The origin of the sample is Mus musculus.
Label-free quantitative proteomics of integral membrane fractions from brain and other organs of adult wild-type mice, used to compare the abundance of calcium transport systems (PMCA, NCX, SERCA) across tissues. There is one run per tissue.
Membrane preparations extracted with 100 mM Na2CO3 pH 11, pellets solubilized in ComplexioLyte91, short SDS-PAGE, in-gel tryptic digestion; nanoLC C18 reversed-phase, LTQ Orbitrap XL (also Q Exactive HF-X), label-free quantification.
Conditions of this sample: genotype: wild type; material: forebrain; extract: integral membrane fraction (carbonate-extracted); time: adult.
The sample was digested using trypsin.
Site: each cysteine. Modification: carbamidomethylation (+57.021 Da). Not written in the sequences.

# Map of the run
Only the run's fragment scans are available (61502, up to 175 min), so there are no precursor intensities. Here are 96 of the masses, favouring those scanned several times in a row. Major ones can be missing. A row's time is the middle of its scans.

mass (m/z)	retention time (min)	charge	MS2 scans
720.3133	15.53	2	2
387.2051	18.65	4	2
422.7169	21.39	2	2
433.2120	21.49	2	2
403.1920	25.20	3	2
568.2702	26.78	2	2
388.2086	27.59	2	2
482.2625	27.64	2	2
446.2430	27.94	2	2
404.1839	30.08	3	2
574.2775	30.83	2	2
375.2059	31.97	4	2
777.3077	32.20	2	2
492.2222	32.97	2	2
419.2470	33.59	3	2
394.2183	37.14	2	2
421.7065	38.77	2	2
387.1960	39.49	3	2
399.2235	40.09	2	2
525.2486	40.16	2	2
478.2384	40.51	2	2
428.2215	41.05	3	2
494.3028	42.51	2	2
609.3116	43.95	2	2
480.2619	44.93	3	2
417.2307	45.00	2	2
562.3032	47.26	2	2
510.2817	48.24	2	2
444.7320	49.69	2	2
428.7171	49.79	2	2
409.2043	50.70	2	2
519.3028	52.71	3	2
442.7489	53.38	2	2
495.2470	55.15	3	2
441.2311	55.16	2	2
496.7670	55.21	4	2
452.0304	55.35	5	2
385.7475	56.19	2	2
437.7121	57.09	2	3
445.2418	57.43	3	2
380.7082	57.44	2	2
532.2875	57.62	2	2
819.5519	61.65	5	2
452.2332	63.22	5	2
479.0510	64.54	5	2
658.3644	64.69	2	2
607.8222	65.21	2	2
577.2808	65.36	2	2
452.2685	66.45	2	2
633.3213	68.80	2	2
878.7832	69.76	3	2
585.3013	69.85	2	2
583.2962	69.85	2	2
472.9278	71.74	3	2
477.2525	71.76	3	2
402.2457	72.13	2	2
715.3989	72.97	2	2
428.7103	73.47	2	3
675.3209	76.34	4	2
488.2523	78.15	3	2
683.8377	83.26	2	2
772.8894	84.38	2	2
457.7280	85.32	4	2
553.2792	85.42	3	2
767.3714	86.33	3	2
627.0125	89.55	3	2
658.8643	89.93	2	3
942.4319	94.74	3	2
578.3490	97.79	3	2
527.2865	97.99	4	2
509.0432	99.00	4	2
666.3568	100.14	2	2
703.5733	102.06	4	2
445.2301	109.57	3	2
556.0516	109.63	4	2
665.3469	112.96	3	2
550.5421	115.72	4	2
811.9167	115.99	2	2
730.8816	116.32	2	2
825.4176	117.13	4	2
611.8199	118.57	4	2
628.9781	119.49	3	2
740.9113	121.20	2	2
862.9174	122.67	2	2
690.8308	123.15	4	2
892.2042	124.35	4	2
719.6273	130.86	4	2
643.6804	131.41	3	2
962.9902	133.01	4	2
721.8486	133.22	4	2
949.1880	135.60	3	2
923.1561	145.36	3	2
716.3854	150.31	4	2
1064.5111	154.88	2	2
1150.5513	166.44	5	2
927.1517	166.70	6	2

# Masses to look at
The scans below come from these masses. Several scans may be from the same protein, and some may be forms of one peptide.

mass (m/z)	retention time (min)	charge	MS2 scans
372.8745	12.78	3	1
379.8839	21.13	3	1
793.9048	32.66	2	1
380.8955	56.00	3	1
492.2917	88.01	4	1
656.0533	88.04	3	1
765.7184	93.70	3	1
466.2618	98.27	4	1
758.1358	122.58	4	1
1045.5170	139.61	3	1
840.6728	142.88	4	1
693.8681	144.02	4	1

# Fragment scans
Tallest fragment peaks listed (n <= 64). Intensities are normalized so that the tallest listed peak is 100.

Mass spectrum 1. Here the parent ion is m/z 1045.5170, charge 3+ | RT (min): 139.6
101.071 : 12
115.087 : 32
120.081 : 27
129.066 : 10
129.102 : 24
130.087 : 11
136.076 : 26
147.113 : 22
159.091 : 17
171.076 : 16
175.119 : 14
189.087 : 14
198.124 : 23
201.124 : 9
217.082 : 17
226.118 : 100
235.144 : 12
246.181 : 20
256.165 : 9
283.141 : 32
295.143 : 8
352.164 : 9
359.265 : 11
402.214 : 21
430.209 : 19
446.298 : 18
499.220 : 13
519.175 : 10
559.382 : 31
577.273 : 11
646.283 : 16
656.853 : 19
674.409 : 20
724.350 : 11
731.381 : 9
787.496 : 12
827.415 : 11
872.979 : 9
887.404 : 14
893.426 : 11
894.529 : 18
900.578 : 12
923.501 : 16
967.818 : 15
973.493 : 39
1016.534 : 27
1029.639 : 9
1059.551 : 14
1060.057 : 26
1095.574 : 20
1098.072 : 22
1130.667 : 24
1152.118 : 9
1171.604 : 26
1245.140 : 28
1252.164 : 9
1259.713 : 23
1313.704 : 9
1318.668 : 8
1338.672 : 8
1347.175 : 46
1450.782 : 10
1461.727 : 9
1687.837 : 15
ID: TDPQGFFFYWTDQNKETELLDLSLVK
Reliability: 99%
Close rivals: -
Source protein: 1-phosphatidylinositol 4,5-bisphosphate phosphodiesterase beta-1 (Plcb1, Q9Z1B3)
Annotation: 101.071 is imm. Q | 120.081 is imm. F | 129.102 is y1-H2O | 130.087 is y1-NH3 | 136.076 is imm. Y | 147.113 is y1 | 159.091 is imm. W | 189.087 is a2 | 198.124 is int. PQ-CO | 201.124 is int. LS | 217.082 is b2 | 226.118 is int. PQ | 246.181 is y2 | 283.141 is int. PQG | 295.143 is int. FF | 352.164 is int. GFF | 359.265 is y3 | 430.209 is int. PQGF | 446.298 is y4 | 499.220 is b5 | 559.382 is y5 | 577.273 is int. PQGFF | 646.283 is b6 | 674.409 is y6 | 724.350 is int. PQGFFF | 787.496 is y7 | 872.979 is y15^2 | 900.578 is y8 | 923.501 is y16^2 | 973.493 is y24^3 | 1016.534 is y17^2 | 1098.072 is y18^2 | 1130.667 is y10 | 1171.604 is y19^2 | 1245.140 is y20^2 | 1259.713 is y11 | 1318.668 is y21^2 | 1338.672 is y22-NH3^2 | 1347.175 is y22^2

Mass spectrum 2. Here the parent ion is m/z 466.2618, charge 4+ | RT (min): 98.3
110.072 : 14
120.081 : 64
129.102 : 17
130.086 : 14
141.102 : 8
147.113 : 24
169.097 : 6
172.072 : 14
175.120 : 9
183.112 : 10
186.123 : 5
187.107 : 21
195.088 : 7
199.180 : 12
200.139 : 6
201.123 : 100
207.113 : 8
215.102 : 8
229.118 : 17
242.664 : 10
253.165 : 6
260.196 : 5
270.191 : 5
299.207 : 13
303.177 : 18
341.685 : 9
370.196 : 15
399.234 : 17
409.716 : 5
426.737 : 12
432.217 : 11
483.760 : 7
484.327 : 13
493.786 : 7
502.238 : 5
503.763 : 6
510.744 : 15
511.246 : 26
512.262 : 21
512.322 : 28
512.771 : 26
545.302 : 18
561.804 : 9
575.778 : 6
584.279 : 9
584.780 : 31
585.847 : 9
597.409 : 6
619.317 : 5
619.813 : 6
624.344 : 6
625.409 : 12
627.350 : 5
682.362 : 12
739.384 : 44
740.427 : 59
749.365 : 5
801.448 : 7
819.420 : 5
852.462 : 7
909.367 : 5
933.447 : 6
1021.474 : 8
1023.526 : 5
ID: LRELLDVGNIGHLEQR
Reliability: 99%
Close rivals: -
Source protein: 1-phosphatidylinositol 4,5-bisphosphate phosphodiesterase beta-1 (Plcb1, Q9Z1B3)
Annotation: 110.072 is imm. H | 175.120 is y1 | 253.165 is b2-NH3 | 270.191 is b2 | 303.177 is y2 | 341.685 is y5^2 | 370.196 is y6^2 | 399.234 is b3 | 426.737 is y7^2 | 432.217 is y3 | 483.760 is y8^2 | 484.327 is a4 | 503.763 is y9-NH3^2 | 512.262 is y9^2 | 512.322 is b4 | 545.302 is y4 | 561.804 is y10^2 | 597.409 is a5 | 619.317 is y11^2 | 619.813 is y11^2+i | 625.409 is b5 | 682.362 is y5 | 739.384 is y6 | 740.427 is b6 | 852.462 is y7 | 1023.526 is y9

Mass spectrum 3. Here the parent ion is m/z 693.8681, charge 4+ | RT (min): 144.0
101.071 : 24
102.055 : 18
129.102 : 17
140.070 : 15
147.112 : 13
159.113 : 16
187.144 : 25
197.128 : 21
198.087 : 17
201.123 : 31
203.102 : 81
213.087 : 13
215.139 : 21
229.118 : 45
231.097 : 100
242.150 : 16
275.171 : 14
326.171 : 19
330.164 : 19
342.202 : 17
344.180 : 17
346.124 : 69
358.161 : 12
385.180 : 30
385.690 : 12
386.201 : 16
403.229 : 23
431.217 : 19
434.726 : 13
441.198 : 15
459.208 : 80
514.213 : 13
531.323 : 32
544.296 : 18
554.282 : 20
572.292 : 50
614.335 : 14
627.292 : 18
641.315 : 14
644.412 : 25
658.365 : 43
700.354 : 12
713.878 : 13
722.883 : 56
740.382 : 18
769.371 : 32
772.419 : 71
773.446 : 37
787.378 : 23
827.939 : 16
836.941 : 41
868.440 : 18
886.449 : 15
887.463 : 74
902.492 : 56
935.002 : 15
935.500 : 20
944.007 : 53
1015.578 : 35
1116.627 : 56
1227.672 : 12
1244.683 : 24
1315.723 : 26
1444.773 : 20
ID: TEDLIQSVLTEVEAQTIEELKQQK
Reliability: 99%
Close rivals: -
Source protein: 1-phosphatidylinositol 4,5-bisphosphate phosphodiesterase beta-1 (Plcb1, Q9Z1B3)
Annotation: 101.071 is imm. Q | 102.055 is imm. E | 129.102 is y1-H2O | 147.112 is y1 | 187.144 is int. LT-CO | 197.128 is int. LT-H2O | 201.123 is int. DL-CO | 203.102 is a2 | 213.087 is b2-H2O | 215.139 is int. LT | 229.118 is int. DL | 231.097 is b2 | 242.150 is int. IQ | 275.171 is y2 | 326.171 is int. LTE-H2O | 330.164 is int. TEV | 342.202 is int. DLI | 344.180 is int. LTE | 346.124 is b3 | 358.161 is int. EDL | 386.201 is y3-NH3 | 403.229 is y3 | 441.198 is b4-H2O | 459.208 is b4 | 531.323 is y4 | 544.296 is a5 | 554.282 is b5-H2O | 572.292 is b5 | 614.335 is y10-NH3^2 | 644.412 is y5 | 658.365 is y11^2 | 700.354 is b6 | 713.878 is y12-H2O^2 | 722.883 is y12^2 | 769.371 is b7-H2O | 772.419 is y13^2 | 773.446 is y6 | 787.378 is b7 | 827.939 is y14-H2O^2 | 836.941 is y14^2 | 868.440 is b8-H2O | 886.449 is b8 | 887.463 is y15^2 | 902.492 is y7 | 935.002 is y16-H2O^2 | 935.500 is y16-NH3^2 | 944.007 is y16^2 | 1015.578 is y8 | 1116.627 is y9 | 1244.683 is y10 | 1315.723 is y11 | 1444.773 is y12

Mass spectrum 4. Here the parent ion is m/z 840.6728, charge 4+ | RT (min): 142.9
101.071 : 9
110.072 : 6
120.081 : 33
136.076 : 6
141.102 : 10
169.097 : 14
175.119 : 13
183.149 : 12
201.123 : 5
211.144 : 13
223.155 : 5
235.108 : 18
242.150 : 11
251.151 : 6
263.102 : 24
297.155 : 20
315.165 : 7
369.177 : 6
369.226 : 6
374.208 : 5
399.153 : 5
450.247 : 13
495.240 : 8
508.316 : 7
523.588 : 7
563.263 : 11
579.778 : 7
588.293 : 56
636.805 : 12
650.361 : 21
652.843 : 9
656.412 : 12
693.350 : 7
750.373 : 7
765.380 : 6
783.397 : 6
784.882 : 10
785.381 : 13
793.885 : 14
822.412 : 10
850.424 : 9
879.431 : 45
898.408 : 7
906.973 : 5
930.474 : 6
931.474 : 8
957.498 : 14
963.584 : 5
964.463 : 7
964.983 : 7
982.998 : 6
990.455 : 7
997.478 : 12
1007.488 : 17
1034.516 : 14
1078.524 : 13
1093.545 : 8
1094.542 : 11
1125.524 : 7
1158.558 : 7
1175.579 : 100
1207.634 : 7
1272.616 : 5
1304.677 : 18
ID: HIKDASDMVQFINSILDGTVPAQGGDSIFQR
Reliability: 99%
Close rivals: -
Source protein: Protein disulfide-isomerase TMX3 (Tmx3, Q8BXZ1)
Annotation: 101.071 is imm. Q | 110.072 is imm. H | 120.081 is imm. F | 141.102 is int. PA-CO | 169.097 is int. PA | 175.119 is y1 | 201.123 is int. SI | 223.155 is a2 | 251.151 is b2 | 297.155 is int. PAQ | 315.165 is int. KDA | 450.247 is y3 | 495.240 is y9-H2O^2 | 563.263 is b10^2 | 579.778 is y11-NH3^2 | 588.293 is y11^2 | 636.805 is b11^2 | 650.361 is y5 | 693.350 is b12^2 | 750.373 is b13^2 | 765.380 is y6 | 784.882 is b14-H2O^2 | 785.381 is b14-NH3^2 | 793.885 is b14^2 | 822.412 is y7 | 850.424 is b15^2 | 879.431 is y8 | 898.408 is b8 | 906.973 is b16^2 | 990.455 is y9-NH3 | 997.478 is b9 | 1007.488 is y9 | 1034.516 is b19-H2O^2 | 1078.524 is y10 | 1125.524 is b10 | 1158.558 is y11-NH3 | 1175.579 is y11 | 1272.616 is b11

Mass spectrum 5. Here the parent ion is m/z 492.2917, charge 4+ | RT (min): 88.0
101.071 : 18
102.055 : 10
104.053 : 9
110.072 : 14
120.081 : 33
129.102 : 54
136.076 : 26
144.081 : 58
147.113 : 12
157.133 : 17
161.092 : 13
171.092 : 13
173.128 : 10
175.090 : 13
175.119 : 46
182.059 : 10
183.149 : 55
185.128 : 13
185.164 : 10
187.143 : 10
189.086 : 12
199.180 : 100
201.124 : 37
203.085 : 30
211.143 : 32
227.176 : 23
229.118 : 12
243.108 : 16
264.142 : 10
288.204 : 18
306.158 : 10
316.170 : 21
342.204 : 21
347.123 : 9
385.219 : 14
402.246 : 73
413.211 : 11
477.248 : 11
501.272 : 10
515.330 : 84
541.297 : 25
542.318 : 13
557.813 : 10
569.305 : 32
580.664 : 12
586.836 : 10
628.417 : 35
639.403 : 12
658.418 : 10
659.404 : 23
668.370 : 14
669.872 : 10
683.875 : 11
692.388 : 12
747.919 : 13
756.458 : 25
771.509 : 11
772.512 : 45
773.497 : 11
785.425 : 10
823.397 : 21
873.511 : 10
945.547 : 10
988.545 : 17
ID: LIDLKDKQQQQLLNLR
Reliability: 99%
Close rivals: -
Source protein: 1-phosphatidylinositol 4,5-bisphosphate phosphodiesterase beta-1 (Plcb1, Q9Z1B3)
Annotation: 101.071 is imm. Q | 175.119 is y1 | 199.180 is a2 | 227.176 is b2 | 288.204 is y2 | 342.204 is b3 | 385.219 is y3-NH3 | 402.246 is y3 | 515.330 is y4 | 542.318 is y13^3 | 580.664 is y14^3 | 628.417 is y5 | 669.872 is b11^2 | 683.875 is y11-NH3^2 | 692.388 is y11^2 | 747.919 is y12-NH3^2

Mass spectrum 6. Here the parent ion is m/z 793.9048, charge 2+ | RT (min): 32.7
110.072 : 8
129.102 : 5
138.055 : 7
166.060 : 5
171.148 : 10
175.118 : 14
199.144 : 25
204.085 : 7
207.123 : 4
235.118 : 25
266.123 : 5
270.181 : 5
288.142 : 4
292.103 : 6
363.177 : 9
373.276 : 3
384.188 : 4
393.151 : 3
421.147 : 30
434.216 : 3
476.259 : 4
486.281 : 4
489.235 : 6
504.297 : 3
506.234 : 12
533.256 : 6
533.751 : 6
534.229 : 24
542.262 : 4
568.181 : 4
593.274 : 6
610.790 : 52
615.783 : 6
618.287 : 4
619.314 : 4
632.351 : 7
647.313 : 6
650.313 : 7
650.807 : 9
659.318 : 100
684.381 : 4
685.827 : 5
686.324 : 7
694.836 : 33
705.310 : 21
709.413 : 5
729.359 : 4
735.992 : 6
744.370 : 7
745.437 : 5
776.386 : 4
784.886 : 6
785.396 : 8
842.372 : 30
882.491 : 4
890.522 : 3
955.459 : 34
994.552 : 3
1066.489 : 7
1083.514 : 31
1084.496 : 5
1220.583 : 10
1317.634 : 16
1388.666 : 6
ID: VVAPHQLHSEANER
Reliability: 99%
Close rivals: -
Source protein: Mitochondrial import inner membrane translocase subunit Tim29 (Timm29, Q8BGX2)
Annotation: 110.072 is imm. H | 171.148 is a2 | 175.118 is y1 | 199.144 is b2 | 207.123 is int. PH-CO | 235.118 is int. PH | 266.123 is int. HQ | 270.181 is b3 | 363.177 is int. PHQ | 434.216 is int. APHQ | 476.259 is b9-H2O^2 | 486.281 is b5-H2O | 489.235 is y4 | 504.297 is b5 | 533.256 is y9-H2O^2 | 533.751 is y9-NH3^2 | 542.262 is y9^2 | 610.790 is y10^2 | 618.287 is y5 | 632.351 is b6 | 650.313 is y11-H2O^2 | 650.807 is y11-NH3^2 | 659.318 is y11^2 | 685.827 is y12-H2O^2 | 686.324 is y12-NH3^2 | 694.836 is y12^2 | 705.310 is y6 | 744.370 is y13^2 | 745.437 is b7 | 785.396 is parent-NH3^2 | 842.372 is y7 | 882.491 is b8 | 955.459 is y8 | 1066.489 is y9-NH3 | 1083.514 is y9 | 1220.583 is y10 | 1317.634 is y11 | 1388.666 is y12

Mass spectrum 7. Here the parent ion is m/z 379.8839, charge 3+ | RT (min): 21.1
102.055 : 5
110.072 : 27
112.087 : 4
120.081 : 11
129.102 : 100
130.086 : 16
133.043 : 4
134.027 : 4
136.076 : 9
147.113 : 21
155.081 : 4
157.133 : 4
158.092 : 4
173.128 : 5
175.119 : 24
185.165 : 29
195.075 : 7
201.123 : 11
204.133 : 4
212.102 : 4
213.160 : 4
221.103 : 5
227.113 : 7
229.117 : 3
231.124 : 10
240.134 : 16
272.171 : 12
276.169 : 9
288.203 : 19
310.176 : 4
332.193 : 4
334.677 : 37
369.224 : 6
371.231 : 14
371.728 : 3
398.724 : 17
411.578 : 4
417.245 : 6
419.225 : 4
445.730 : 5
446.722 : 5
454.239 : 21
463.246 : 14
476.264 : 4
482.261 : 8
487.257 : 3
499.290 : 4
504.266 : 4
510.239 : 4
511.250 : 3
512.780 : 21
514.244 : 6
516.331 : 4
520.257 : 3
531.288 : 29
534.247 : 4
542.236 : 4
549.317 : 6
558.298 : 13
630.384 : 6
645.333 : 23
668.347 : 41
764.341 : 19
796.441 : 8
ID: LVEKHNEIR
Reliability: 99%
Close rivals: -
Source protein: 1-phosphatidylinositol 4,5-bisphosphate phosphodiesterase beta-1 (Plcb1, Q9Z1B3)
Annotation: 102.055 is imm. E | 110.072 is imm. H | 112.087 is imm. R-NH3 | 158.092 is y1-NH3 | 175.119 is y1 | 185.165 is a2 | 201.123 is int. VE-CO | 213.160 is b2 | 229.117 is int. VE | 288.203 is y2 | 334.677 is y5^2 | 398.724 is y6^2 | 417.245 is y3 | 454.239 is y7-H2O^2 | 463.246 is y7^2 | 482.261 is b8^2 | 504.266 is y8-NH3^2 | 512.780 is y8^2 | 531.288 is y4 | 668.347 is y5 | 796.441 is y6

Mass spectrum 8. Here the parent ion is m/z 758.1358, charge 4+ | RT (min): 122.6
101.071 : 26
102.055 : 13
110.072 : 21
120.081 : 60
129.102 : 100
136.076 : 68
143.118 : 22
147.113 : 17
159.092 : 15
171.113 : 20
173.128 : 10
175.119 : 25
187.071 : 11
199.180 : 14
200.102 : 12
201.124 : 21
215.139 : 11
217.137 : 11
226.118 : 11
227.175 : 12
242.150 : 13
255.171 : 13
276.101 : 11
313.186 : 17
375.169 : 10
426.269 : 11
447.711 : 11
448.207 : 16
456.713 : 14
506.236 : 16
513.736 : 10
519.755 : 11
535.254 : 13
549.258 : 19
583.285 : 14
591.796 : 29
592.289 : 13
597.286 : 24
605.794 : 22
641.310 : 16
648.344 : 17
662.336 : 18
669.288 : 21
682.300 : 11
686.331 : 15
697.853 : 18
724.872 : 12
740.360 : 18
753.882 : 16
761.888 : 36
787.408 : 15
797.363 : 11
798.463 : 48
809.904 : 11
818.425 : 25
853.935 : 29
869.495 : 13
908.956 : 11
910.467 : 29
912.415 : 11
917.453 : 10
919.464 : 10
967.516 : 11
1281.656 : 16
ID: EWTNEVFSLATNLLAQNMSRDAFLEK as its M+2 isotope
Reliability: 50%
Close rivals: -
Source protein: 1-phosphatidylinositol 4,5-bisphosphate phosphodiesterase beta-1 (Plcb1, Q9Z1B3), if the peptide is right
Annotation: 101.071 is imm. Q | 102.055 is a1 | 120.081 is imm. F | 129.102 is y1-H2O | 147.113 is y1 | 159.092 is imm. W | 597.286 is y10-NH3^2 | 605.794 is y10^2 | 761.888 is y13^2 | 809.904 is y14-NH3^2 | 818.425 is y14^2 | 917.453 is y16-NH3^2

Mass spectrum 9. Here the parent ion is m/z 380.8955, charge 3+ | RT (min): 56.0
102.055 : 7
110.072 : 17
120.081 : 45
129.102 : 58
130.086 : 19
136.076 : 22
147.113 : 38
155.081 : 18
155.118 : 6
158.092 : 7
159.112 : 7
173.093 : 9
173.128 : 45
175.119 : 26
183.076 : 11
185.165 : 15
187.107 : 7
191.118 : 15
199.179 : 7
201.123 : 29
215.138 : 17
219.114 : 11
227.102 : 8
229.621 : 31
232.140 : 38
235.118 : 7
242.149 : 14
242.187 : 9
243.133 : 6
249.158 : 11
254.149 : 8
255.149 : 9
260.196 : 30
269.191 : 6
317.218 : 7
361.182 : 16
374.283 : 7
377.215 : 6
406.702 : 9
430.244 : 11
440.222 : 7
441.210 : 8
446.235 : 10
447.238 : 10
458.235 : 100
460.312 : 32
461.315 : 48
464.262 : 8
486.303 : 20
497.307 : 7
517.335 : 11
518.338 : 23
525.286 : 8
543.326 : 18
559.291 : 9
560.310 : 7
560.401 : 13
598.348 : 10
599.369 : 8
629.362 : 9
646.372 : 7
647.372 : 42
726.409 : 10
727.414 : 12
ID: LKLQVTPEGR
Reliability: 99%
Close rivals: -
Source protein: 1-phosphatidylinositol 4,5-bisphosphate phosphodiesterase beta-1 (Plcb1, Q9Z1B3)
Annotation: 102.055 is imm. E | 158.092 is y1-NH3 | 175.119 is y1 | 229.621 is y4^2 | 232.140 is y2 | 242.187 is b2 | 361.182 is y3 | 440.222 is y4-H2O | 441.210 is y4-NH3 | 458.235 is y4

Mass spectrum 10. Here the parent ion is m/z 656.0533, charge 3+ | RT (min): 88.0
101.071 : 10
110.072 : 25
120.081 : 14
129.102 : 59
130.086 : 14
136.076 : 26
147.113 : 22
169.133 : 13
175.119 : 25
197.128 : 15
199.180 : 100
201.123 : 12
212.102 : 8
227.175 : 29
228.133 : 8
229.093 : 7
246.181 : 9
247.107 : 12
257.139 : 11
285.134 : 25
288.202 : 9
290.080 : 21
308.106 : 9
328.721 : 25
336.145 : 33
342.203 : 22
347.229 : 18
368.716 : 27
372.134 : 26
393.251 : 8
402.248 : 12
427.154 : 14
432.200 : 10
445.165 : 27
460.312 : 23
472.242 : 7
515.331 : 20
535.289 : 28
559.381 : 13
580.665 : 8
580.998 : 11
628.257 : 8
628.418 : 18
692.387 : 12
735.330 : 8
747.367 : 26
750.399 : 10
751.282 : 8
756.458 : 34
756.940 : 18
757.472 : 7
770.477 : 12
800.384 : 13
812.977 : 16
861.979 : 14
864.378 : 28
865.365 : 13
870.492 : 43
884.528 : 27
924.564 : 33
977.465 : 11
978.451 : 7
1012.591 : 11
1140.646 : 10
The same neutral mass as scan 5, in a different charge state and at about the same time. The peaks in common include scan 5's b3, y1, y2, y3, y4, y5, y11^2 and y14^3.
ID: LIDLKDKQQQQLLNLR
Reliability: 99%
Close rivals: -
Source protein: 1-phosphatidylinositol 4,5-bisphosphate phosphodiesterase beta-1 (Plcb1, Q9Z1B3)
Annotation: 101.071 is imm. Q | 175.119 is y1 | 199.180 is a2 | 227.175 is b2 | 288.202 is y2 | 342.203 is b3 | 402.248 is y3 | 472.242 is int. DLKD | 515.331 is y4 | 580.665 is y14^3 | 580.998 is y14^3+i | 628.418 is y5 | 692.387 is y11^2 | 812.977 is y13^2 | 861.979 is y14-NH3^2 | 870.492 is y14^2 | 884.528 is y7 | 1012.591 is y8 | 1140.646 is y9

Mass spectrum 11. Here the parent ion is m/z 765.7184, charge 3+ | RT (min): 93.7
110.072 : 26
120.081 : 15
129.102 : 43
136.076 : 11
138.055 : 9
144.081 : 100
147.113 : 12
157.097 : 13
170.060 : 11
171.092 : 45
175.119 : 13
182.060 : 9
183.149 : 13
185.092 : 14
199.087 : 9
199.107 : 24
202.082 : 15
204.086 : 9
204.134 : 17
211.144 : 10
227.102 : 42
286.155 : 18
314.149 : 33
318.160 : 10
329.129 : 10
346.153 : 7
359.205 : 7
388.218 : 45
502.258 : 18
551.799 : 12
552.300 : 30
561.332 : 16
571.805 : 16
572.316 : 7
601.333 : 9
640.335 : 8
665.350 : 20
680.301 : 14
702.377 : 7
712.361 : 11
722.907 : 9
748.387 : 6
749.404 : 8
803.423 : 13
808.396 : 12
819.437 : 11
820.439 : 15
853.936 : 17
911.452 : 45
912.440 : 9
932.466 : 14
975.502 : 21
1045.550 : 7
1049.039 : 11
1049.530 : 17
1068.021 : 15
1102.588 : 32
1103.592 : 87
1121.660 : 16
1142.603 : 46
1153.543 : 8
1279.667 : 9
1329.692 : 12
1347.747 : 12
ID: unidentified

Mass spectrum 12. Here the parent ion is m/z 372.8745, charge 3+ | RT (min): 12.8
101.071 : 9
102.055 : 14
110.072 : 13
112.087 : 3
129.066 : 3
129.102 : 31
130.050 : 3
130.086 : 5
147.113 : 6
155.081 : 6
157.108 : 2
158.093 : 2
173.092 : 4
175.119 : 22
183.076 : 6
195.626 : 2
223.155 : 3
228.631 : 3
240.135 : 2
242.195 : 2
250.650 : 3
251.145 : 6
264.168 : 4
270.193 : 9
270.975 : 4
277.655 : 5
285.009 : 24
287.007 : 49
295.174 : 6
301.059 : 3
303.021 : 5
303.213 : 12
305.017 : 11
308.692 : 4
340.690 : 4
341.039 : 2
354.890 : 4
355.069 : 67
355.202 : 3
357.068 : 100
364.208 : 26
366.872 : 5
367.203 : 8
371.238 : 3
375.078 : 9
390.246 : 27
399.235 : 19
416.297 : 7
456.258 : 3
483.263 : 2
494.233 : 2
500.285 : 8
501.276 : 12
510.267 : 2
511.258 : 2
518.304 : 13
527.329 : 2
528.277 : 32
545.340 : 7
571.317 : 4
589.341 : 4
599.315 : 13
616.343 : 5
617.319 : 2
ID: RLEEAQSKR
Reliability: 99%
Close rivals: -
Source protein: 1-phosphatidylinositol 4,5-bisphosphate phosphodiesterase beta-1 (Plcb1, Q9Z1B3)
Annotation: 101.071 is imm. Q | 102.055 is imm. E | 112.087 is imm. R-NH3 | 157.108 is y1-H2O | 158.093 is y1-NH3 | 175.119 is y1 | 195.626 is y3^2 | 240.135 is y6^3 | 242.195 is a2 | 250.650 is y4-H2O^2 | 251.145 is y4-NH3^2 | 270.193 is b2 | 295.174 is y5^2 | 303.213 is y2 | 366.872 is parent-H2O^3 | 367.203 is parent-NH3^3 | 371.238 is a3 | 390.246 is y3 | 399.235 is b3 | 500.285 is a4 | 501.276 is y4-NH3 | 510.267 is b4-H2O | 518.304 is y4 | 528.277 is b4 | 571.317 is a5 | 589.341 is y5 | 599.315 is b5

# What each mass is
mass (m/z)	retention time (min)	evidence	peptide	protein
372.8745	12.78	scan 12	RLEEAQSKR	Plcb1
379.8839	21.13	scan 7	LVEKHNEIR	Plcb1
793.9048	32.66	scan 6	VVAPHQLHSEANER	Timm29
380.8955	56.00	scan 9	LKLQVTPEGR	Plcb1
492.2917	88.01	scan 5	LIDLKDKQQQQLLNLR	Plcb1
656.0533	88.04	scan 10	LIDLKDKQQQQLLNLR	Plcb1
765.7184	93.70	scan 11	unknown	-
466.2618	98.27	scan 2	LRELLDVGNIGHLEQR	Plcb1
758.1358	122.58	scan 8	EWTNEVFSLATNLLAQNMSRDAFLEK as its M+2 isotope (only a guess)	Plcb1, if the peptide is right
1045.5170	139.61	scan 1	TDPQGFFFYWTDQNKETELLDLSLVK	Plcb1
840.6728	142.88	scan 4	HIKDASDMVQFINSILDGTVPAQGGDSIFQR	Tmx3
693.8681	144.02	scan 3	TEDLIQSVLTEVEAQTIEELKQQK	Plcb1

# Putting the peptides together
- Scans 1, 2, 3, 5, 7, 9, 10 and 12: 7 peptides of 1-phosphatidylinositol 4,5-bisphosphate phosphodiesterase beta-1 (Plcb1, Q9Z1B3). These scans cover residues 45-70, 86-101, 159-168, 894-917, 1005-1020, 1112-1120 and 1124-1132 of its 1216 residues. Scan 8 may belong here too.